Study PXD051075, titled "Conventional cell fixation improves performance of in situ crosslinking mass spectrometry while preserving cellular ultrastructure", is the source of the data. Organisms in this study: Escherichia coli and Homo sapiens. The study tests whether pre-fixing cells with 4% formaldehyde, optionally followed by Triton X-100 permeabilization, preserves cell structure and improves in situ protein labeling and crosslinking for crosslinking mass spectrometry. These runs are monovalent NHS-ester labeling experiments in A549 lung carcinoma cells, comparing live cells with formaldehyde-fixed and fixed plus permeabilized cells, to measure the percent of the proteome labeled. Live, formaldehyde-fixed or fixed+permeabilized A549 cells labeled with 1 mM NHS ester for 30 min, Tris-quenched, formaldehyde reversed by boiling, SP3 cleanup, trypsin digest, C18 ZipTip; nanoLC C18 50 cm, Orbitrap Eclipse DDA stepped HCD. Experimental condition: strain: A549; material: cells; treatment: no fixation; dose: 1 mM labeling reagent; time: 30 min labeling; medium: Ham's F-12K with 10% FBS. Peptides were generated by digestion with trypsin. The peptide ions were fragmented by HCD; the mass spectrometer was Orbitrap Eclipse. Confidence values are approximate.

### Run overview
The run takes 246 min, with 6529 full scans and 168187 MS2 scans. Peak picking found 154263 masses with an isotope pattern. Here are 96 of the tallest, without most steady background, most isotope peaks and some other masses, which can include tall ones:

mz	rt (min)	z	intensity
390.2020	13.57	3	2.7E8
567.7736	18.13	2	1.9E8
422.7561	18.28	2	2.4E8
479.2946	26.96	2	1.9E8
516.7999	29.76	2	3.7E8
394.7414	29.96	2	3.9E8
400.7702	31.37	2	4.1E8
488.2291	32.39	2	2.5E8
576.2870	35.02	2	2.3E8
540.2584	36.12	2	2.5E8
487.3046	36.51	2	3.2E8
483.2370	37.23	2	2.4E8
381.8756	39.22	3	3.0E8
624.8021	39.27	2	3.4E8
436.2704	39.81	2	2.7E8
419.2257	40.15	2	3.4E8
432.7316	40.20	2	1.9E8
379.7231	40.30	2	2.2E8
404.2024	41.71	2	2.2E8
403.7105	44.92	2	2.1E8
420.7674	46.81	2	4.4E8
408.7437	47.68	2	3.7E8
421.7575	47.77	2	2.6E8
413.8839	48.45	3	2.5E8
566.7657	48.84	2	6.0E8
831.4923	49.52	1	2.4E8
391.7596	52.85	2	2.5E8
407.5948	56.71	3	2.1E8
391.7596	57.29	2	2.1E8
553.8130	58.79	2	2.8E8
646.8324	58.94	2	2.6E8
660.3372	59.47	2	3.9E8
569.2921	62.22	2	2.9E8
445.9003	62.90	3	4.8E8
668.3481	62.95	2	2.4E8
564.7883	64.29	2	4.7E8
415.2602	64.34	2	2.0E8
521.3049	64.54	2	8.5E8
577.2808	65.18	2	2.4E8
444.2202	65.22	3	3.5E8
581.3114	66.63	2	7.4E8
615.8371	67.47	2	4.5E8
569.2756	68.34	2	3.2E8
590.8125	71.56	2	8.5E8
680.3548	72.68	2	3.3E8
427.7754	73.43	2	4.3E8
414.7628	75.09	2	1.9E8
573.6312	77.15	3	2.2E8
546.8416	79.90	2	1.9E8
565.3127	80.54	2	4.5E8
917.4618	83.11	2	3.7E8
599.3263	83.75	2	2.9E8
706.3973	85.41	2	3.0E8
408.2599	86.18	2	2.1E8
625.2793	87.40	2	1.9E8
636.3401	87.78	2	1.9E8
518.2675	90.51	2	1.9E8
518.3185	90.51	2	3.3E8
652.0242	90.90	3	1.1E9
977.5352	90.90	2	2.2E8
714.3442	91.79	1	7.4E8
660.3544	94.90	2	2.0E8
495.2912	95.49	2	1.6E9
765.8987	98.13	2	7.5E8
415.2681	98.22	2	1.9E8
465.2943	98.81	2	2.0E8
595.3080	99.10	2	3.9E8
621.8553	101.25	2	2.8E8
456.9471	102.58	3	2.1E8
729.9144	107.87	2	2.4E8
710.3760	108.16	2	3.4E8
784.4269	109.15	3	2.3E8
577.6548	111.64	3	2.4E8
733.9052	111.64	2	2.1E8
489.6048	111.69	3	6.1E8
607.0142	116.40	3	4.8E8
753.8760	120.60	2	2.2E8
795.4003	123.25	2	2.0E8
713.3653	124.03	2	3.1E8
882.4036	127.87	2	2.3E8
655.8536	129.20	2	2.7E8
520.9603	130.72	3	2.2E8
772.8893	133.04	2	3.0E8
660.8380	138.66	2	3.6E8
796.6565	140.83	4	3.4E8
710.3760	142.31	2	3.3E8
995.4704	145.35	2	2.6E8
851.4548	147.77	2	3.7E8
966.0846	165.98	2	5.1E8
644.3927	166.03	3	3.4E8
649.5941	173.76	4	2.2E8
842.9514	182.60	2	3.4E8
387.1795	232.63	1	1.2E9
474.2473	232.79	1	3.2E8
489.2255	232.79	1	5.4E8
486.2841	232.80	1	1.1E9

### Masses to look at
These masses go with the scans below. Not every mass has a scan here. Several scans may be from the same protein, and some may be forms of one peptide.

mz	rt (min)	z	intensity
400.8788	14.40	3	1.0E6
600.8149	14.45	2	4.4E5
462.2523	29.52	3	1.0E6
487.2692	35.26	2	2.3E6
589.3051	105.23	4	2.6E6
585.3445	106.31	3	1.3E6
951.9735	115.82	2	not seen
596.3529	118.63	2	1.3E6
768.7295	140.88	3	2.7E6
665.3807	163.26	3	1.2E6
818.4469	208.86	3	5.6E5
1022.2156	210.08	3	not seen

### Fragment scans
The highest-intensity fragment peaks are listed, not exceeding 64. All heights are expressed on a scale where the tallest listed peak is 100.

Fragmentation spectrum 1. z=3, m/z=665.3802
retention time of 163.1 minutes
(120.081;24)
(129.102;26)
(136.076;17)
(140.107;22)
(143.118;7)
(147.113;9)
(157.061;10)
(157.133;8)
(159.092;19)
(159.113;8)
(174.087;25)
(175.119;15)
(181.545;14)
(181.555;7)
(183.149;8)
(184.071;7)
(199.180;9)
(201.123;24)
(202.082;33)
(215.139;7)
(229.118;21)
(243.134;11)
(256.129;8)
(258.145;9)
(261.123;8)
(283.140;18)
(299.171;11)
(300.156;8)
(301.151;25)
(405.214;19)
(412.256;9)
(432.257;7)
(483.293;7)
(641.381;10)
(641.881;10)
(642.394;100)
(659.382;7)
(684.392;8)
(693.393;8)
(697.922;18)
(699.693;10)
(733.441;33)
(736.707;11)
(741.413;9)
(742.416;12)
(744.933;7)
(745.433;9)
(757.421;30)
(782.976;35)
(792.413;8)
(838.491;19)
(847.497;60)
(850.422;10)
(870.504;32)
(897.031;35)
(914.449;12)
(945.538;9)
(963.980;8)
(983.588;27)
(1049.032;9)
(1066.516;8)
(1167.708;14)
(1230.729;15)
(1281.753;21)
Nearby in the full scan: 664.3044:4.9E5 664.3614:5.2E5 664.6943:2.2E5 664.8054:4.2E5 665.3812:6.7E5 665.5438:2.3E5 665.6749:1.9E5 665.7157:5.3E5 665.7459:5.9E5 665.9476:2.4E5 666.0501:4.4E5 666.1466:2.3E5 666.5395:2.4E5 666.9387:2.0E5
Putative IDs: {"NSVEVALNK[Propionyl]LLDPIREK": "90%"}
From: Tyrosine--tRNA ligase, cytoplasmic (YARS1, P54577)
Fragment assignments:
(120.081;24) <unassigned>
(129.102;26) <y1-H2O>
(136.076;17) <unassigned>
(140.107;22) <unassigned>
(143.118;7) <unassigned>
(147.113;9) <y1>
(157.061;10) <unassigned>
(157.133;8) <unassigned>
(159.092;19) <unassigned>
(159.113;8) <unassigned>
(174.087;25) <a2>
(175.119;15) <unassigned>
(181.545;14) <unassigned>
(181.555;7) <unassigned>
(183.149;8) <unassigned>
(184.071;7) <b2-H2O>
(199.180;9) <unassigned>
(201.123;24) <internal VE-CO>
(202.082;33) <b2>
(215.139;7) <unassigned>
(229.118;21) <internal VE>
(243.134;11) <unassigned>
(256.129;8) <unassigned>
(258.145;9) <y2-H2O>
(261.123;8) <unassigned>
(283.140;18) <b3-H2O>
(299.171;11) <internal NK[Propionyl]>
(300.156;8) <internal EVA>
(301.151;25) <b3>
(405.214;19) <unassigned>
(412.256;9) <internal LNK[Propionyl]>
(432.257;7) <y3>
(483.293;7) <y8-H2O²⁺>
(641.381;10) <y10²⁺>
(641.881;10) <y10²⁺ 13C>
(642.394;100) <y5>
(659.382;7) <parent-H2O³⁺>
(684.392;8) <unassigned>
(693.393;8) <unassigned>
(697.922;18) <y11²⁺>
(699.693;10) <unassigned>
(733.441;33) <y12²⁺>
(736.707;11) <unassigned>
(741.413;9) <unassigned>
(742.416;12) <unassigned>
(744.933;7) <unassigned>
(745.433;9) <unassigned>
(757.421;30) <y6>
(782.976;35) <y13²⁺>
(792.413;8) <unassigned>
(838.491;19) <y14-H2O²⁺>
(847.497;60) <y14²⁺>
(850.422;10) <unassigned>
(870.504;32) <y7>
(897.031;35) <y15²⁺>
(914.449;12) <unassigned>
(945.538;9) <unassigned>
(963.980;8) <unassigned>
(983.588;27) <y8>
(1049.032;9) <unassigned>
(1066.516;8) <unassigned>
(1167.708;14) <y9>
(1230.729;15) <unassigned>
(1281.753;21) <y10>

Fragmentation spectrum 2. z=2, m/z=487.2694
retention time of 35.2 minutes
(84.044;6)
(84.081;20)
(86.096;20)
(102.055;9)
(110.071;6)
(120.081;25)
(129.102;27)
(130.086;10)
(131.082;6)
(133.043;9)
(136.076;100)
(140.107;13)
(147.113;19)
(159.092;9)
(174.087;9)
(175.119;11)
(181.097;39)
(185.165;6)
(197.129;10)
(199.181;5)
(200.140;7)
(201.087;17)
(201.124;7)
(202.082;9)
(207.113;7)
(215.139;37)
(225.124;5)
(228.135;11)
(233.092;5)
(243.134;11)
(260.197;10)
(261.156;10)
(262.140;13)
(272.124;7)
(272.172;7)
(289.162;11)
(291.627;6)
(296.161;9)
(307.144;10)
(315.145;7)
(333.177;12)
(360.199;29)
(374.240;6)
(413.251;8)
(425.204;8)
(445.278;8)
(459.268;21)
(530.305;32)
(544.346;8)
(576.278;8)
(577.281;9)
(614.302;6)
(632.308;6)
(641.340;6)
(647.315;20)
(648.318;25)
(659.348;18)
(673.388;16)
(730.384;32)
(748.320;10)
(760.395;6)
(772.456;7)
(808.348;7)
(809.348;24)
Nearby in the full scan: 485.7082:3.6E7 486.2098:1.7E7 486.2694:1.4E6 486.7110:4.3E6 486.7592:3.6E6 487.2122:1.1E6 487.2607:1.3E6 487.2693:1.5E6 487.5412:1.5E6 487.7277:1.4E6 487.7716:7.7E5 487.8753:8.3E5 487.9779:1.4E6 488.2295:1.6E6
Relative to scan 1, the neutral mass is about 1020.59 Da lighter. Shared peaks include scan 1's b2 and y1. Shifted by that mass: that scan's y10 to 261.156 (y2 here).
Putative IDs: {"NSVEVALNK": "90%"}
From: Tyrosine--tRNA ligase, cytoplasmic (YARS1, P54577)
Fragment assignments:
(84.044;6) <E-H2O immonium>
(84.081;20) <K-NH3 immonium>
(86.096;20) <L/I immonium>
(102.055;9) <E immonium>
(110.071;6) <unassigned>
(120.081;25) <unassigned>
(129.102;27) <y1-H2O>
(130.086;10) <y1-NH3>
(131.082;6) <unassigned>
(133.043;9) <unassigned>
(136.076;100) <unassigned>
(140.107;13) <unassigned>
(147.113;19) <y1>
(159.092;9) <unassigned>
(174.087;9) <a2>
(175.119;11) <unassigned>
(181.097;39) <unassigned>
(185.165;6) <unassigned>
(197.129;10) <unassigned>
(199.181;5) <unassigned>
(200.140;7) <unassigned>
(201.087;17) <unassigned>
(201.124;7) <unassigned>
(202.082;9) <b2>
(207.113;7) <unassigned>
(215.139;37) <unassigned>
(225.124;5) <unassigned>
(228.135;11) <unassigned>
(233.092;5) <unassigned>
(243.134;11) <unassigned>
(260.197;10) <unassigned>
(261.156;10) <y2>
(262.140;13) <unassigned>
(272.124;7) <unassigned>
(272.172;7) <unassigned>
(289.162;11) <unassigned>
(291.627;6) <unassigned>
(296.161;9) <unassigned>
(307.144;10) <unassigned>
(315.145;7) <unassigned>
(333.177;12) <unassigned>
(360.199;29) <unassigned>
(374.240;6) <y3>
(413.251;8) <unassigned>
(425.204;8) <unassigned>
(445.278;8) <y4>
(459.268;21) <unassigned>
(530.305;32) <unassigned>
(544.346;8) <y5>
(576.278;8) <unassigned>
(577.281;9) <unassigned>
(614.302;6) <unassigned>
(632.308;6) <unassigned>
(641.340;6) <unassigned>
(647.315;20) <unassigned>
(648.318;25) <unassigned>
(659.348;18) <unassigned>
(673.388;16) <y6>
(730.384;32) <unassigned>
(748.320;10) <unassigned>
(760.395;6) <unassigned>
(772.456;7) <y7>
(808.348;7) <unassigned>
(809.348;24) <unassigned>
Further peaks fit a co-eluting peptide: ELAEAVAGGR (2+), giving 175.119: y1, 243.134: b2, 289.162: y3, 360.199: y4, 459.268: y5, 530.305: y6, 659.348: y7, 730.384: y8

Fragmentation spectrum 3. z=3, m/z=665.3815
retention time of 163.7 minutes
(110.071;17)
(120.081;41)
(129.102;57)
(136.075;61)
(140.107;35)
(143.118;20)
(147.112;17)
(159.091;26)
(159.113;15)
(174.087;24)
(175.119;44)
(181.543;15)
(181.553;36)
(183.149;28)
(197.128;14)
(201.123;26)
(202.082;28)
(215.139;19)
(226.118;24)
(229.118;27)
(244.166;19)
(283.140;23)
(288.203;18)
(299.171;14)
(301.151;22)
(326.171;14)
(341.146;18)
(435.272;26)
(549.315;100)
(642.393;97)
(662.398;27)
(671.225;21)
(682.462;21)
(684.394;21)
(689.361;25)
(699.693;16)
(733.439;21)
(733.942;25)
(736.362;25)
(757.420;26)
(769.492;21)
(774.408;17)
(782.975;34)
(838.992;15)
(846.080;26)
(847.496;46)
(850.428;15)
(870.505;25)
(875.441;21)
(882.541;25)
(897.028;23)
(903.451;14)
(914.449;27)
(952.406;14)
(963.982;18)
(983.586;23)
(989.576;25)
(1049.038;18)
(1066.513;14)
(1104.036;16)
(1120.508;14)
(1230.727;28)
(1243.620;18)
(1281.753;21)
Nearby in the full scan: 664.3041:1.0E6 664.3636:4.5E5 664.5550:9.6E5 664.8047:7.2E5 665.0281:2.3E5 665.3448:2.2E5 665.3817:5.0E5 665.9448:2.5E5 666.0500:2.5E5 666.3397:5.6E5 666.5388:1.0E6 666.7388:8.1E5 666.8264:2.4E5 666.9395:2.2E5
Same precursor as scan 1. The peaks in common include that scan's y6, y7, y8, y10, y12²⁺, y13²⁺, y14²⁺ and y15²⁺.
Putative IDs: {"NSVEVALNK[Propionyl]LLDPIREK": "85%", "something else": "15%"}
From: Tyrosine--tRNA ligase, cytoplasmic (YARS1, P54577)
Fragment assignments:
(110.071;17) <unassigned>
(120.081;41) <unassigned>
(129.102;57) <y1-H2O>
(136.075;61) <unassigned>
(140.107;35) <unassigned>
(143.118;20) <unassigned>
(147.112;17) <y1>
(159.091;26) <unassigned>
(159.113;15) <unassigned>
(174.087;24) <a2>
(175.119;44) <unassigned>
(181.543;15) <unassigned>
(181.553;36) <unassigned>
(183.149;28) <unassigned>
(197.128;14) <unassigned>
(201.123;26) <unassigned>
(202.082;28) <b2>
(215.139;19) <unassigned>
(226.118;24) <unassigned>
(229.118;27) <unassigned>
(244.166;19) <unassigned>
(283.140;23) <b3-H2O>
(288.203;18) <unassigned>
(299.171;14) <internal ALN>
(301.151;22) <b3>
(326.171;14) <internal LDP>
(341.146;18) <unassigned>
(435.272;26) <unassigned>
(549.315;100) <unassigned>
(642.393;97) <y5>
(662.398;27) <unassigned>
(671.225;21) <unassigned>
(682.462;21) <unassigned>
(684.394;21) <unassigned>
(689.361;25) <unassigned>
(699.693;16) <unassigned>
(733.439;21) <y12²⁺>
(733.942;25) <y12²⁺ 13C>
(736.362;25) <unassigned>
(757.420;26) <y6>
(769.492;21) <unassigned>
(774.408;17) <unassigned>
(782.975;34) <y13²⁺>
(838.992;15) <unassigned>
(846.080;26) <unassigned>
(847.496;46) <y14²⁺>
(850.428;15) <unassigned>
(870.505;25) <y7>
(875.441;21) <unassigned>
(882.541;25) <unassigned>
(897.028;23) <y15²⁺>
(903.451;14) <unassigned>
(914.449;27) <unassigned>
(952.406;14) <unassigned>
(963.982;18) <unassigned>
(983.586;23) <y8>
(989.576;25) <unassigned>
(1049.038;18) <unassigned>
(1066.513;14) <unassigned>
(1104.036;16) <unassigned>
(1120.508;14) <unassigned>
(1230.727;28) <unassigned>
(1243.620;18) <unassigned>
(1281.753;21) <y10>

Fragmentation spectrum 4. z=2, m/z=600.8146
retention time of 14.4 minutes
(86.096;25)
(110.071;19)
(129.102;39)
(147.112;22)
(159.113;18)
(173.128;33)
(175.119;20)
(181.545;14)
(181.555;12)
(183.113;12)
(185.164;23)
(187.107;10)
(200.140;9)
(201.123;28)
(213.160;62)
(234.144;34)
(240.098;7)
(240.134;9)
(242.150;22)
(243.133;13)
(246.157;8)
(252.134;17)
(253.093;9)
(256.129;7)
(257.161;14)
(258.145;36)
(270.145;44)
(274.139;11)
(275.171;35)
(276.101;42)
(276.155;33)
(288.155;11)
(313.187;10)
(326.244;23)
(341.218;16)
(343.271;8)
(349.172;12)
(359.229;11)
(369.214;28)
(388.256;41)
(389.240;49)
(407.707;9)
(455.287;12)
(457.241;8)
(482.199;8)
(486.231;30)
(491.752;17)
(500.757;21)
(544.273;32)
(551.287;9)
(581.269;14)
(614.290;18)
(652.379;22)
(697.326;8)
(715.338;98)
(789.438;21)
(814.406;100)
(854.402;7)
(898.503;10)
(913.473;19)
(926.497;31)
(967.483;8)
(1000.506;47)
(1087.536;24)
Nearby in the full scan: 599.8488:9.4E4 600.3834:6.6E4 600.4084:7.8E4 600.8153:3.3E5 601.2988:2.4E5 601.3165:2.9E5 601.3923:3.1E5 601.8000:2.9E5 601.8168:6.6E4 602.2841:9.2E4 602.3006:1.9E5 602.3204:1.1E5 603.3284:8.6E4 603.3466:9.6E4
Putative IDs: {"LSSVVTQHDSK": "99%"}
From: Tyrosine--tRNA ligase, cytoplasmic (YARS1, P54577)
Fragment assignments:
(86.096;25) <L/I immonium>
(110.071;19) <H immonium>
(129.102;39) <y1-H2O>
(147.112;22) <y1>
(159.113;18) <internal SV-CO>
(173.128;33) <a2>
(175.119;20) <unassigned>
(181.545;14) <unassigned>
(181.555;12) <unassigned>
(183.113;12) <b2-H2O>
(185.164;23) <unassigned>
(187.107;10) <internal SV>
(200.140;9) <unassigned>
(201.123;28) <b2>
(213.160;62) <unassigned>
(234.144;34) <y2>
(240.098;7) <unassigned>
(240.134;9) <unassigned>
(242.150;22) <unassigned>
(243.133;13) <unassigned>
(246.157;8) <unassigned>
(252.134;17) <unassigned>
(253.093;9) <internal HD>
(256.129;7) <internal SSV-H2O>
(257.161;14) <unassigned>
(258.145;36) <unassigned>
(270.145;44) <b3-H2O>
(274.139;11) <internal SSV>
(275.171;35) <unassigned>
(276.101;42) <unassigned>
(276.155;33) <unassigned>
(288.155;11) <b3>
(313.187;10) <unassigned>
(326.244;23) <unassigned>
(341.218;16) <unassigned>
(343.271;8) <unassigned>
(349.172;12) <y3>
(359.229;11) <unassigned>
(369.214;28) <b4-H2O>
(388.256;41) <unassigned>
(389.240;49) <unassigned>
(407.707;9) <y7²⁺>
(455.287;12) <unassigned>
(457.241;8) <y8²⁺>
(482.199;8) <internal TQHD>
(486.231;30) <y4>
(491.752;17) <y9-H2O²⁺>
(500.757;21) <y9²⁺>
(544.273;32) <y10²⁺>
(551.287;9) <unassigned>
(581.269;14) <unassigned>
(614.290;18) <y5>
(652.379;22) <unassigned>
(697.326;8) <y6-H2O>
(715.338;98) <y6>
(789.438;21) <unassigned>
(814.406;100) <y7>
(854.402;7) <unassigned>
(898.503;10) <unassigned>
(913.473;19) <y8>
(926.497;31) <unassigned>
(967.483;8) <b9>
(1000.506;47) <y9>
(1087.536;24) <y10>

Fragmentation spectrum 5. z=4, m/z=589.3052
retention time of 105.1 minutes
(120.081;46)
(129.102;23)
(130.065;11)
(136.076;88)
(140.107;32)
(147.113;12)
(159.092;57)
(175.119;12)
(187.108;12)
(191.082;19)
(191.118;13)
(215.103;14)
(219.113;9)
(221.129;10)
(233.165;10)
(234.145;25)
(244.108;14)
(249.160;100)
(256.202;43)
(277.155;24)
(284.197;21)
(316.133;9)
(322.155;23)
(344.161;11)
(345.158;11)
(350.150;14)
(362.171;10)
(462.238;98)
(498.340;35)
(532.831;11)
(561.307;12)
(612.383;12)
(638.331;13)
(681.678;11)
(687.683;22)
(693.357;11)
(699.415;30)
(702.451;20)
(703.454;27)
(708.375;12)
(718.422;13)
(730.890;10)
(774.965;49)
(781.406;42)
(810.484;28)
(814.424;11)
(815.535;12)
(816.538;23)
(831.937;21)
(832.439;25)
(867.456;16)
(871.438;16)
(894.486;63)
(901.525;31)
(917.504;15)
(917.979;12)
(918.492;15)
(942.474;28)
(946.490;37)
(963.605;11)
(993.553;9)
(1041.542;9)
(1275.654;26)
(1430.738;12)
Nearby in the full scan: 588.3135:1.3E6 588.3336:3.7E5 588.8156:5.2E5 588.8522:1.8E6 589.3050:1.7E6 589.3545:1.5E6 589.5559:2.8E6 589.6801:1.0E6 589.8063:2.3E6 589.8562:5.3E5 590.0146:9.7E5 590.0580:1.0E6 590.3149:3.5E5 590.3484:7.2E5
Putative IDs: {"IYWGTATTGKPHVAYFVPMSK": "99%"}
From: Tyrosine--tRNA ligase, cytoplasmic (YARS1, P54577)
Fragment assignments:
(120.081;46) <F immonium>
(129.102;23) <y1-H2O>
(130.065;11) <unassigned>
(136.076;88) <Y immonium>
(140.107;32) <unassigned>
(147.113;12) <y1>
(159.092;57) <W immonium>
(175.119;12) <unassigned>
(187.108;12) <unassigned>
(191.082;19) <unassigned>
(191.118;13) <unassigned>
(215.103;14) <unassigned>
(219.113;9) <unassigned>
(221.129;10) <unassigned>
(233.165;10) <unassigned>
(234.145;25) <y2>
(244.108;14) <internal WG>
(249.160;100) <a2>
(256.202;43) <unassigned>
(277.155;24) <b2>
(284.197;21) <unassigned>
(316.133;9) <internal PMS>
(322.155;23) <internal YW-CO>
(344.161;11) <unassigned>
(345.158;11) <internal WGT>
(350.150;14) <internal YW>
(362.171;10) <unassigned>
(462.238;98) <y4>
(498.340;35) <unassigned>
(532.831;11) <unassigned>
(561.307;12) <y5>
(612.383;12) <unassigned>
(638.331;13) <y11²⁺>
(681.678;11) <unassigned>
(687.683;22) <unassigned>
(693.357;11) <y19³⁺>
(699.415;30) <unassigned>
(702.451;20) <unassigned>
(703.454;27) <unassigned>
(708.375;12) <y6>
(718.422;13) <unassigned>
(730.890;10) <y13²⁺>
(774.965;49) <unassigned>
(781.406;42) <y14²⁺>
(810.484;28) <unassigned>
(814.424;11) <unassigned>
(815.535;12) <unassigned>
(816.538;23) <unassigned>
(831.937;21) <y15²⁺>
(832.439;25) <y15²⁺ 13C>
(867.456;16) <y16²⁺>
(871.438;16) <y7>
(894.486;63) <unassigned>
(901.525;31) <unassigned>
(917.504;15) <unassigned>
(917.979;12) <y17²⁺>
(918.492;15) <unassigned>
(942.474;28) <y8>
(946.490;37) <y18²⁺>
(963.605;11) <unassigned>
(993.553;9) <unassigned>
(1041.542;9) <y9>
(1275.654;26) <y11>
(1430.738;12) <unassigned>

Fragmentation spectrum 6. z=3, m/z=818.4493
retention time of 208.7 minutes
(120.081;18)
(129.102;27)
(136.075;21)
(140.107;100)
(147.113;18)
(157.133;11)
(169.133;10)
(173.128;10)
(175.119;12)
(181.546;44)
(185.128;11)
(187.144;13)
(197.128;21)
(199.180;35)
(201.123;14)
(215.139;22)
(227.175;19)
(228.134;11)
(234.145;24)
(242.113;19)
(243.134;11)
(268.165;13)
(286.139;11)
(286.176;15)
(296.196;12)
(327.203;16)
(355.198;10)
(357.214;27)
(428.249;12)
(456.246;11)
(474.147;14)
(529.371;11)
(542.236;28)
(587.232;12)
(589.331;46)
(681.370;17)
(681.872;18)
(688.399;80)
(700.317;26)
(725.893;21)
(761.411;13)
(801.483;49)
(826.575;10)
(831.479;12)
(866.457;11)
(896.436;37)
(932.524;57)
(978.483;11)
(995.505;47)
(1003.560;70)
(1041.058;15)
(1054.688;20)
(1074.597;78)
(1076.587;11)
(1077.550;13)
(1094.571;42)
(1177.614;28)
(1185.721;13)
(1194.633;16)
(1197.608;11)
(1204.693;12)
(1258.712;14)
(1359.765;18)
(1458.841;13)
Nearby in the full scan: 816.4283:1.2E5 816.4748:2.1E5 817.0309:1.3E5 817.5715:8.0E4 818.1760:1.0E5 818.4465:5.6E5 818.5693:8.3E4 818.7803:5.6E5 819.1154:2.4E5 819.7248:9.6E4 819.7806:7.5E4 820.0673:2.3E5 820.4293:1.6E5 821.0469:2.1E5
Putative IDs: {"LLNDEDPVVVTK[Propionyl]AAMIVNQLSK": "90%"}
From: Junction plakoglobin (JUP, P14923)
Fragment assignments:
(120.081;18) <unassigned>
(129.102;27) <y1-H2O>
(136.075;21) <unassigned>
(140.107;100) <unassigned>
(147.113;18) <y1>
(157.133;11) <unassigned>
(169.133;10) <internal PV-CO>
(173.128;10) <internal VT-CO>
(175.119;12) <unassigned>
(181.546;44) <unassigned>
(185.128;11) <unassigned>
(187.144;13) <unassigned>
(197.128;21) <internal PV>
(199.180;35) <a2>
(201.123;14) <internal VT>
(215.139;22) <unassigned>
(227.175;19) <b2>
(228.134;11) <internal LN>
(234.145;24) <y2>
(242.113;19) <unassigned>
(243.134;11) <unassigned>
(268.165;13) <internal TK[Propionyl]-H2O>
(286.139;11) <unassigned>
(286.176;15) <internal TK[Propionyl]>
(296.196;12) <internal PVV>
(327.203;16) <internal K[Propionyl]AA>
(355.198;10) <unassigned>
(357.214;27) <internal TK[Propionyl]A>
(428.249;12) <a4>
(456.246;11) <b4>
(474.147;14) <internal NDED>
(529.371;11) <unassigned>
(542.236;28) <unassigned>
(587.232;12) <unassigned>
(589.331;46) <y5>
(681.370;17) <b12-H2O²⁺>
(681.872;18) <b12-H2O²⁺ 13C>
(688.399;80) <y6>
(700.317;26) <b6>
(725.893;21) <b13²⁺>
(761.411;13) <b14²⁺>
(801.483;49) <y7>
(826.575;10) <unassigned>
(831.479;12) <unassigned>
(866.457;11) <unassigned>
(896.436;37) <b8>
(932.524;57) <y8>
(978.483;11) <b9-NH3>
(995.505;47) <b9>
(1003.560;70) <y9>
(1041.058;15) <unassigned>
(1054.688;20) <unassigned>
(1074.597;78) <y10>
(1076.587;11) <unassigned>
(1077.550;13) <b10-NH3>
(1094.571;42) <b10>
(1177.614;28) <b11-H2O>
(1185.721;13) <unassigned>
(1194.633;16) <unassigned>
(1197.608;11) <unassigned>
(1204.693;12) <unassigned>
(1258.712;14) <y11>
(1359.765;18) <y12>
(1458.841;13) <y13>

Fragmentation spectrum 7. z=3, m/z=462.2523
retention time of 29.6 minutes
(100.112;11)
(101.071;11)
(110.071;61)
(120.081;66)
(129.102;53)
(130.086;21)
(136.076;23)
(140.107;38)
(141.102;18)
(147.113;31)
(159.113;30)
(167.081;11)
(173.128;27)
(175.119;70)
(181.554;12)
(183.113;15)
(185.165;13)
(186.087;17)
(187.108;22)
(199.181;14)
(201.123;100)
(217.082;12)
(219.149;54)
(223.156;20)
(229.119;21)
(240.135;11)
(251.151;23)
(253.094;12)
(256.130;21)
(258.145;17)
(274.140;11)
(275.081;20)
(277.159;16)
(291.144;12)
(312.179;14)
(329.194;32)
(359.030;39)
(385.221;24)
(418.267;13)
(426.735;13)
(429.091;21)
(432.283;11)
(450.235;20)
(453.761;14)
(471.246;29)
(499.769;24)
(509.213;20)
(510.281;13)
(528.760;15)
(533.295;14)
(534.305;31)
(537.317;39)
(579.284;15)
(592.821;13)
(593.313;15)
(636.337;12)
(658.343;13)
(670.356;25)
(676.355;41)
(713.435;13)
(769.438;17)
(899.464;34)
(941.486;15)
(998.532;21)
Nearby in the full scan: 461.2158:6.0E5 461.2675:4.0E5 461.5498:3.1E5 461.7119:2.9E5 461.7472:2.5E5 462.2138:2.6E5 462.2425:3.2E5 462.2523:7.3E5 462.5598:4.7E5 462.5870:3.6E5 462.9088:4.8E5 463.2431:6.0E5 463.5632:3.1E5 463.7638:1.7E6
Compared with scan 4, this peptide measures about 184.12 Da heavier. The peaks in common include scan 4's b2 and y1. Moved by the same mass: that scan's y2 to 418.267 (y3 here), y3 to 533.295 (y4 here), y4 to 670.356 (y5 here), y6 to 899.464 (y7 here), y7 to 998.532 (y8 here).
Putative IDs: {"LSSVVTQHDSK[Propionyl]K": "90%"}
From: Tyrosine--tRNA ligase, cytoplasmic (YARS1, P54577)
Fragment assignments:
(100.112;11) <unassigned>
(101.071;11) <Q immonium>
(110.071;61) <H immonium>
(120.081;66) <unassigned>
(129.102;53) <y1-H2O>
(130.086;21) <y1-NH3>
(136.076;23) <unassigned>
(140.107;38) <unassigned>
(141.102;18) <unassigned>
(147.113;31) <y1>
(159.113;30) <unassigned>
(167.081;11) <unassigned>
(173.128;27) <a2>
(175.119;70) <unassigned>
(181.554;12) <unassigned>
(183.113;15) <b2-H2O>
(185.165;13) <unassigned>
(186.087;17) <unassigned>
(187.108;22) <unassigned>
(199.181;14) <unassigned>
(201.123;100) <b2>
(217.082;12) <unassigned>
(219.149;54) <unassigned>
(223.156;20) <unassigned>
(229.119;21) <unassigned>
(240.135;11) <unassigned>
(251.151;23) <unassigned>
(253.094;12) <unassigned>
(256.130;21) <internal SSV-H2O>
(258.145;17) <y4-H2O²⁺>
(274.140;11) <internal SSV>
(275.081;20) <unassigned>
(277.159;16) <unassigned>
(291.144;12) <unassigned>
(312.179;14) <unassigned>
(329.194;32) <unassigned>
(359.030;39) <unassigned>
(385.221;24) <unassigned>
(418.267;13) <y3>
(426.735;13) <b8²⁺>
(429.091;21) <unassigned>
(432.283;11) <unassigned>
(450.235;20) <y7²⁺>
(453.761;14) <unassigned>
(471.246;29) <unassigned>
(499.769;24) <y8²⁺>
(509.213;20) <unassigned>
(510.281;13) <unassigned>
(528.760;15) <unassigned>
(533.295;14) <y4>
(534.305;31) <unassigned>
(537.317;39) <unassigned>
(579.284;15) <unassigned>
(592.821;13) <y10²⁺>
(593.313;15) <unassigned>
(636.337;12) <y11²⁺>
(658.343;13) <unassigned>
(670.356;25) <y5>
(676.355;41) <unassigned>
(713.435;13) <unassigned>
(769.438;17) <unassigned>
(899.464;34) <y7>
(941.486;15) <unassigned>
(998.532;21) <y8>

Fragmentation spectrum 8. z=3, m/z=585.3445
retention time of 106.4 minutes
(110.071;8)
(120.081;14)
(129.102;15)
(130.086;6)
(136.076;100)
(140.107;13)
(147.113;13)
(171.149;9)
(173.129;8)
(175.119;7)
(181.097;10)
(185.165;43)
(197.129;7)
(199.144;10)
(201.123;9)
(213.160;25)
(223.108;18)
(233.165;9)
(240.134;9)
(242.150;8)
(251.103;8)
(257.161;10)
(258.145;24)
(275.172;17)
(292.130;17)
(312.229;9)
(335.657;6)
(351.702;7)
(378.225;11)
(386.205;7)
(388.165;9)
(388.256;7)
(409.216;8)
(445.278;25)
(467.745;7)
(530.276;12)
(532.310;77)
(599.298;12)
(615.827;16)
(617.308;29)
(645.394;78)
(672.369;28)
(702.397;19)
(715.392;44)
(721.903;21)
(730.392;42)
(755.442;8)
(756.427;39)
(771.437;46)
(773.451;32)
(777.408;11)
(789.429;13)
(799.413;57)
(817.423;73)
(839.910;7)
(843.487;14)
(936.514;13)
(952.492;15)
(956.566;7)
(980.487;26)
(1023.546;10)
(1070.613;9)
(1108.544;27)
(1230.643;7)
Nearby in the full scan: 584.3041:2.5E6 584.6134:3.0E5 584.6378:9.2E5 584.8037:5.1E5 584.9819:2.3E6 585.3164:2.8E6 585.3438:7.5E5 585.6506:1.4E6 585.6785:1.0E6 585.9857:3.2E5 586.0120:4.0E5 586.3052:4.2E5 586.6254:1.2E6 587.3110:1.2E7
Putative IDs: {"LVVVLC[Carbamidomethyl]NLKPQK[Propionyl]MR": "85%", "something else": "15%"}
From: Tyrosine--tRNA ligase, cytoplasmic (YARS1, P54577)
Fragment assignments:
(110.071;8) <unassigned>
(120.081;14) <unassigned>
(129.102;15) <unassigned>
(130.086;6) <unassigned>
(136.076;100) <unassigned>
(140.107;13) <unassigned>
(147.113;13) <unassigned>
(171.149;9) <unassigned>
(173.129;8) <unassigned>
(175.119;7) <y1>
(181.097;10) <unassigned>
(185.165;43) <a2>
(197.129;7) <unassigned>
(199.144;10) <unassigned>
(201.123;9) <unassigned>
(213.160;25) <b2>
(223.108;18) <unassigned>
(233.165;9) <unassigned>
(240.134;9) <unassigned>
(242.150;8) <unassigned>
(251.103;8) <unassigned>
(257.161;10) <unassigned>
(258.145;24) <unassigned>
(275.172;17) <unassigned>
(292.130;17) <unassigned>
(312.229;9) <b3>
(335.657;6) <unassigned>
(351.702;7) <unassigned>
(378.225;11) <unassigned>
(386.205;7) <unassigned>
(388.165;9) <internal LC[Carbamidomethyl]N>
(388.256;7) <unassigned>
(409.216;8) <unassigned>
(445.278;25) <unassigned>
(467.745;7) <unassigned>
(530.276;12) <unassigned>
(532.310;77) <unassigned>
(599.298;12) <unassigned>
(615.827;16) <y9²⁺>
(617.308;29) <unassigned>
(645.394;78) <unassigned>
(672.369;28) <y10²⁺>
(702.397;19) <unassigned>
(715.392;44) <y5>
(721.903;21) <y11²⁺>
(730.392;42) <unassigned>
(755.442;8) <unassigned>
(756.427;39) <unassigned>
(771.437;46) <y12²⁺>
(773.451;32) <unassigned>
(777.408;11) <unassigned>
(789.429;13) <unassigned>
(799.413;57) <unassigned>
(817.423;73) <unassigned>
(839.910;7) <unassigned>
(843.487;14) <y6>
(936.514;13) <unassigned>
(952.492;15) <unassigned>
(956.566;7) <y7>
(980.487;26) <unassigned>
(1023.546;10) <unassigned>
(1070.613;9) <y8>
(1108.544;27) <unassigned>
(1230.643;7) <y9>

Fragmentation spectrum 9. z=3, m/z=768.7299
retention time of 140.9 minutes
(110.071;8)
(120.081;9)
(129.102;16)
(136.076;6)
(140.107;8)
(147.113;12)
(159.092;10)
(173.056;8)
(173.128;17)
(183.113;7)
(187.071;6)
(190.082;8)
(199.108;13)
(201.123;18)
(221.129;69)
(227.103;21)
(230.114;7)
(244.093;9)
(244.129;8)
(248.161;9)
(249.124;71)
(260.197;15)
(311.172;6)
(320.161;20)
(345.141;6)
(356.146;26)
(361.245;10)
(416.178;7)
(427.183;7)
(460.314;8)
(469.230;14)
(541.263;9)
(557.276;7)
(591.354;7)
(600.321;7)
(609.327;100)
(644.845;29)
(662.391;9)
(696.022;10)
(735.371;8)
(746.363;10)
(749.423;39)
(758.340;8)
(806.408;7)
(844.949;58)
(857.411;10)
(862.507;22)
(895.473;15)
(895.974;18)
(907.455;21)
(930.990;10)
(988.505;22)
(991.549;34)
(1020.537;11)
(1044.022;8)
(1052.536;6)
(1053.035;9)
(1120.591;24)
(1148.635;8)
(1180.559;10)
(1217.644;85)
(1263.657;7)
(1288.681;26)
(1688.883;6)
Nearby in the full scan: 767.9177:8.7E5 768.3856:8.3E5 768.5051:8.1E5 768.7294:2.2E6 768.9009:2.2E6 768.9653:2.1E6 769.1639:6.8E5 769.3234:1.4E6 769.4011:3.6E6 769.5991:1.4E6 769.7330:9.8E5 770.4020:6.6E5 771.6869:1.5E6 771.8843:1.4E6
Putative IDs: {"VTQDATPGSALDKITASLC[Carbamidomethyl]DLK": "99%"}
From: Hydroxymethylglutaryl-CoA synthase, cytoplasmic (HMGCS1, Q01581)
Fragment assignments:
(110.071;8) <unassigned>
(120.081;9) <unassigned>
(129.102;16) <y1-H2O>
(136.076;6) <unassigned>
(140.107;8) <unassigned>
(147.113;12) <y1>
(159.092;10) <unassigned>
(173.056;8) <unassigned>
(173.128;17) <a2>
(183.113;7) <b2-H2O>
(187.071;6) <unassigned>
(190.082;8) <unassigned>
(199.108;13) <unassigned>
(201.123;18) <b2>
(221.129;69) <unassigned>
(227.103;21) <unassigned>
(230.114;7) <unassigned>
(244.093;9) <unassigned>
(244.129;8) <unassigned>
(248.161;9) <unassigned>
(249.124;71) <unassigned>
(260.197;15) <y2>
(311.172;6) <b3-H2O>
(320.161;20) <unassigned>
(345.141;6) <internal TQD>
(356.146;26) <unassigned>
(361.245;10) <unassigned>
(416.178;7) <internal TQDA>
(427.183;7) <b4-NH3>
(460.314;8) <unassigned>
(469.230;14) <unassigned>
(541.263;9) <internal PGSALD>
(557.276;7) <unassigned>
(591.354;7) <unassigned>
(600.321;7) <unassigned>
(609.327;100) <unassigned>
(644.845;29) <unassigned>
(662.391;9) <unassigned>
(696.022;10) <unassigned>
(735.371;8) <y6>
(746.363;10) <unassigned>
(749.423;39) <unassigned>
(758.340;8) <unassigned>
(806.408;7) <y7>
(844.949;58) <y16²⁺>
(857.411;10) <unassigned>
(862.507;22) <unassigned>
(895.473;15) <y17²⁺>
(895.974;18) <y17²⁺ 13C>
(907.455;21) <y8>
(930.990;10) <y18²⁺>
(988.505;22) <y19²⁺>
(991.549;34) <unassigned>
(1020.537;11) <y9>
(1044.022;8) <y20-NH3²⁺>
(1052.536;6) <y20²⁺>
(1053.035;9) <y20²⁺ 13C>
(1120.591;24) <unassigned>
(1148.635;8) <y10>
(1180.559;10) <unassigned>
(1217.644;85) <unassigned>
(1263.657;7) <y11>
(1288.681;26) <unassigned>
(1688.883;6) <y16>
Further peaks fit a co-eluting peptide: TFAPEEISAMVLTK (2+), giving 248.161: y2, 249.124: b2, 320.161: b3, 361.245: y3, 460.314: y4, 591.354: y5, 662.391: y6, 749.423: y7, 862.507: y8, 991.549: y9, 1120.591: y10, 1217.644: y11, 1288.681: y12

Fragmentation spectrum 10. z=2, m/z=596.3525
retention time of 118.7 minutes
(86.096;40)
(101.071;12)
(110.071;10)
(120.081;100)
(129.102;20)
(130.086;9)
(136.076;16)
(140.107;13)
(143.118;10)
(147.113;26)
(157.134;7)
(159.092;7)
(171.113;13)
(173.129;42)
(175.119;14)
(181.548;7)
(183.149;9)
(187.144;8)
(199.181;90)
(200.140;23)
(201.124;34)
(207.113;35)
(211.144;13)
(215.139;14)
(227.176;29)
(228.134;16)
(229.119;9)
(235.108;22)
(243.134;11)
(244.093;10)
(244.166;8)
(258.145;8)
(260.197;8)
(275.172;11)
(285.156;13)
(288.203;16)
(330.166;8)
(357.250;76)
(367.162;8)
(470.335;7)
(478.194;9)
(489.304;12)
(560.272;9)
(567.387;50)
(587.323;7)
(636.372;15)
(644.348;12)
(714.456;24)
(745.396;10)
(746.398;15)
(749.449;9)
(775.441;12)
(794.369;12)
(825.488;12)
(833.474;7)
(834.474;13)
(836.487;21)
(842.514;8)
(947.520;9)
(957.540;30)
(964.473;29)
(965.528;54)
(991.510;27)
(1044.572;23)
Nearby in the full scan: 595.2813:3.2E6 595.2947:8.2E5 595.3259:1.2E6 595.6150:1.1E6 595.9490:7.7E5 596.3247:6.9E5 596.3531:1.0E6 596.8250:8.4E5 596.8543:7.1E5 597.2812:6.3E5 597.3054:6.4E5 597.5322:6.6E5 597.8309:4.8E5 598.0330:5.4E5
Putative IDs: {"LIESLFTIQK": "99%"}
From: General transcription factor 3C polypeptide 1 (GTF3C1, Q12789)
Fragment assignments:
(86.096;40) <L/I immonium>
(101.071;12) <Q immonium>
(110.071;10) <unassigned>
(120.081;100) <F immonium>
(129.102;20) <y1-H2O>
(130.086;9) <y1-NH3>
(136.076;16) <unassigned>
(140.107;13) <unassigned>
(143.118;10) <unassigned>
(147.113;26) <y1>
(157.134;7) <unassigned>
(159.092;7) <unassigned>
(171.113;13) <unassigned>
(173.129;42) <unassigned>
(175.119;14) <unassigned>
(181.548;7) <unassigned>
(183.149;9) <unassigned>
(187.144;8) <unassigned>
(199.181;90) <a2>
(200.140;23) <unassigned>
(201.124;34) <unassigned>
(207.113;35) <unassigned>
(211.144;13) <unassigned>
(215.139;14) <unassigned>
(227.176;29) <b2>
(228.134;16) <unassigned>
(229.119;9) <unassigned>
(235.108;22) <unassigned>
(243.134;11) <unassigned>
(244.093;10) <unassigned>
(244.166;8) <unassigned>
(258.145;8) <y2-NH3>
(260.197;8) <unassigned>
(275.172;11) <y2>
(285.156;13) <unassigned>
(288.203;16) <unassigned>
(330.166;8) <internal IES>
(357.250;76) <unassigned>
(367.162;8) <unassigned>
(470.335;7) <unassigned>
(478.194;9) <unassigned>
(489.304;12) <y4>
(560.272;9) <unassigned>
(567.387;50) <unassigned>
(587.323;7) <unassigned>
(636.372;15) <y5>
(644.348;12) <unassigned>
(714.456;24) <unassigned>
(745.396;10) <unassigned>
(746.398;15) <unassigned>
(749.449;9) <y6>
(775.441;12) <unassigned>
(794.369;12) <unassigned>
(825.488;12) <unassigned>
(833.474;7) <unassigned>
(834.474;13) <unassigned>
(836.487;21) <y7>
(842.514;8) <unassigned>
(947.520;9) <y8-H2O>
(957.540;30) <unassigned>
(964.473;29) <unassigned>
(965.528;54) <y8>
(991.510;27) <unassigned>
(1044.572;23) <unassigned>
Further peaks fit a co-eluting peptide: FSDQFPLPLK (2+), giving 235.108: b2, 260.197: y2, 357.250: y3, 470.335: y4, 478.194: b4, 567.387: y5, 714.456: y6, 842.514: y7, 957.540: y8, 1044.572: y9

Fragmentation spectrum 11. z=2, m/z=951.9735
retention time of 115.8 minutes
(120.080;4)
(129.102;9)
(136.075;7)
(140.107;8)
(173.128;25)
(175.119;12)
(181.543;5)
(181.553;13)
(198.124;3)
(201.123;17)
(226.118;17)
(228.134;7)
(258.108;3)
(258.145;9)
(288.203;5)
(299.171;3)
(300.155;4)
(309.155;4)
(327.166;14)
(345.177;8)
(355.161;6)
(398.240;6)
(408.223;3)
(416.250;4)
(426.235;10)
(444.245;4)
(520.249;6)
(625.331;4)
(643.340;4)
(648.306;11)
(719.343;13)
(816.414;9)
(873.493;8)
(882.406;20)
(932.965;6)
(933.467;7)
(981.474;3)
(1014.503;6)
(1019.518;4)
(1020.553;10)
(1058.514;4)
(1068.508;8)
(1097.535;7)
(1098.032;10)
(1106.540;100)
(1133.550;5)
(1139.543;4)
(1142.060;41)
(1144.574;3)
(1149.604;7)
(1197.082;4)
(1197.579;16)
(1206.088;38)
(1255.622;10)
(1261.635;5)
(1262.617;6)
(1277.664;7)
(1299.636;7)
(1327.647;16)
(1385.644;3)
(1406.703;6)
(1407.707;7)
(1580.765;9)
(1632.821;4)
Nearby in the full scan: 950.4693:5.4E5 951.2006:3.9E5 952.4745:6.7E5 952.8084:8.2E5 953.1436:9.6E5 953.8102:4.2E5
Putative IDs: {"AAEPQEQEFGK[Propionyl]SAWIR": "30%", "something else": "70%"}
From: 182 kDa tankyrase-1-binding protein (TNKS1BP1, Q9C0C2), if the peptide is right
Fragment assignments:
(120.080;4) <F immonium>
(129.102;9) <unassigned>
(136.075;7) <unassigned>
(140.107;8) <unassigned>
(173.128;25) <unassigned>
(175.119;12) <y1>
(181.543;5) <unassigned>
(181.553;13) <unassigned>
(198.124;3) <unassigned>
(201.123;17) <unassigned>
(226.118;17) <unassigned>
(228.134;7) <unassigned>
(258.108;3) <unassigned>
(258.145;9) <unassigned>
(288.203;5) <y2>
(299.171;3) <unassigned>
(300.155;4) <unassigned>
(309.155;4) <unassigned>
(327.166;14) <unassigned>
(345.177;8) <unassigned>
(355.161;6) <unassigned>
(398.240;6) <unassigned>
(408.223;3) <unassigned>
(416.250;4) <unassigned>
(426.235;10) <unassigned>
(444.245;4) <unassigned>
(520.249;6) <unassigned>
(625.331;4) <unassigned>
(643.340;4) <unassigned>
(648.306;11) <unassigned>
(719.343;13) <unassigned>
(816.414;9) <y13²⁺>
(873.493;8) <y7>
(882.406;20) <unassigned>
(932.965;6) <unassigned>
(933.467;7) <unassigned>
(981.474;3) <unassigned>
(1014.503;6) <unassigned>
(1019.518;4) <unassigned>
(1020.553;10) <y8>
(1058.514;4) <unassigned>
(1068.508;8) <unassigned>
(1097.535;7) <unassigned>
(1098.032;10) <unassigned>
(1106.540;100) <unassigned>
(1133.550;5) <unassigned>
(1139.543;4) <unassigned>
(1142.060;41) <unassigned>
(1144.574;3) <unassigned>
(1149.604;7) <y9>
(1197.082;4) <unassigned>
(1197.579;16) <unassigned>
(1206.088;38) <unassigned>
(1255.622;10) <unassigned>
(1261.635;5) <unassigned>
(1262.617;6) <unassigned>
(1277.664;7) <y10>
(1299.636;7) <unassigned>
(1327.647;16) <unassigned>
(1385.644;3) <unassigned>
(1406.703;6) <y11>
(1407.707;7) <y11 13C>
(1580.765;9) <unassigned>
(1632.821;4) <unassigned>

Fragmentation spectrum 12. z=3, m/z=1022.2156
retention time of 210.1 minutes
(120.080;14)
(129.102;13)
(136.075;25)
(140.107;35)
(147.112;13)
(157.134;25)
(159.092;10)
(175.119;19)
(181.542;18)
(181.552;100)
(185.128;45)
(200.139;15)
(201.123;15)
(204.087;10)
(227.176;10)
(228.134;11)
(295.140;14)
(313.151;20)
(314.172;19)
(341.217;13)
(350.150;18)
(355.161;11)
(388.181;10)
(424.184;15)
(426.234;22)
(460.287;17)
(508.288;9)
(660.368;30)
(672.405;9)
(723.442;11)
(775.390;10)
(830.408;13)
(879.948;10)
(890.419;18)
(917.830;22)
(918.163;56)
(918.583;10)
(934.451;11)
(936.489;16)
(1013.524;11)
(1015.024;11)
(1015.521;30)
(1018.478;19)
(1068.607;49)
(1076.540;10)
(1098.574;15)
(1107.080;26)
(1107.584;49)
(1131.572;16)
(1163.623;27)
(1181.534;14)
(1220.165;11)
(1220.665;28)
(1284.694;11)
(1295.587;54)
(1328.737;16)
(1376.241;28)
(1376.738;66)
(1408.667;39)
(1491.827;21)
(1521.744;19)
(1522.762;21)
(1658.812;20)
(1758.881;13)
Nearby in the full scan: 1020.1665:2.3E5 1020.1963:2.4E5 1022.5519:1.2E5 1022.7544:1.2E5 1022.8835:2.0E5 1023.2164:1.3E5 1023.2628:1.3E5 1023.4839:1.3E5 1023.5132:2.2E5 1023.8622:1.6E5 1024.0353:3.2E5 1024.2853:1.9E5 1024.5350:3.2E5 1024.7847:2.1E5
Putative IDs: {"LAEPSQLLK[Propionyl]SAIVHLINYQDDAELATR": "90%"}
From: Junction plakoglobin (JUP, P14923)
Fragment assignments:
(120.080;14) <unassigned>
(129.102;13) <unassigned>
(136.075;25) <Y immonium>
(140.107;35) <unassigned>
(147.112;13) <unassigned>
(157.134;25) <a2>
(159.092;10) <unassigned>
(175.119;19) <y1>
(181.542;18) <unassigned>
(181.552;100) <unassigned>
(185.128;45) <b2>
(200.139;15) <unassigned>
(201.123;15) <unassigned>
(204.087;10) <unassigned>
(227.176;10) <unassigned>
(228.134;11) <unassigned>
(295.140;14) <internal PSQ-H2O>
(313.151;20) <internal PSQ>
(314.172;19) <b3>
(341.217;13) <internal LIN>
(350.150;18) <unassigned>
(355.161;11) <unassigned>
(388.181;10) <unassigned>
(424.184;15) <unassigned>
(426.234;22) <internal PSQL>
(460.287;17) <y4>
(508.288;9) <unassigned>
(660.368;30) <y6>
(672.405;9) <unassigned>
(723.442;11) <internal PSQLLK[Propionyl]>
(775.390;10) <y7>
(830.408;13) <unassigned>
(879.948;10) <unassigned>
(890.419;18) <y8>
(917.830;22) <y24³⁺>
(918.163;56) <y24³⁺ 13C>
(918.583;10) <unassigned>
(934.451;11) <unassigned>
(936.489;16) <unassigned>
(1013.524;11) <unassigned>
(1015.024;11) <y18²⁺>
(1015.521;30) <unassigned>
(1018.478;19) <y9>
(1068.607;49) <unassigned>
(1076.540;10) <unassigned>
(1098.574;15) <y19-NH3²⁺>
(1107.080;26) <y19²⁺>
(1107.584;49) <y19²⁺ 13C>
(1131.572;16) <unassigned>
(1163.623;27) <y20²⁺>
(1181.534;14) <y10>
(1220.165;11) <y21²⁺>
(1220.665;28) <y21²⁺ 13C>
(1284.694;11) <unassigned>
(1295.587;54) <y11>
(1328.737;16) <unassigned>
(1376.241;28) <y24²⁺>
(1376.738;66) <y24²⁺ 13C>
(1408.667;39) <y12>
(1491.827;21) <unassigned>
(1521.744;19) <y13>
(1522.762;21) <unassigned>
(1658.812;20) <y14>
(1758.881;13) <unassigned>

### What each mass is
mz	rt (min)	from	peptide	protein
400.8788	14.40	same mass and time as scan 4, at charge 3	LSSVVTQHDSK	YARS1
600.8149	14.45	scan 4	LSSVVTQHDSK	YARS1
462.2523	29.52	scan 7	LSSVVTQHDSK[Propionyl]K	YARS1
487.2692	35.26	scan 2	NSVEVALNK	YARS1
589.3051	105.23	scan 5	IYWGTATTGKPHVAYFVPMSK	YARS1
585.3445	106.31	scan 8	LVVVLC[Carbamidomethyl]NLKPQK[Propionyl]MR	YARS1
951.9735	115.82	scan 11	AAEPQEQEFGK[Propionyl]SAWIR (only a guess)	TNKS1BP1, if the peptide is right
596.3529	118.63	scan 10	LIESLFTIQK	GTF3C1
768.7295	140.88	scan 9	VTQDATPGSALDKITASLC[Carbamidomethyl]DLK	HMGCS1
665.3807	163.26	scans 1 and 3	NSVEVALNK[Propionyl]LLDPIREK	YARS1
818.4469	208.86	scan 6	LLNDEDPVVVTK[Propionyl]AAMIVNQLSK	JUP
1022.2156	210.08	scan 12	LAEPSQLLK[Propionyl]SAIVHLINYQDDAELATR	JUP

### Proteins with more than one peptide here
- Scans 1, 2, 3, 4, 5, 7 and 8: 6 peptides of Tyrosine--tRNA ligase, cytoplasmic (YARS1, P54577). These scans cover residues 38-58, 136-147, 311-327 and 419-432 of its 528 residues.
- Scans 6 and 12: 2 peptides of Junction plakoglobin (JUP, P14923). These scans cover residues 116-142 and 150-171 of its 745 residues.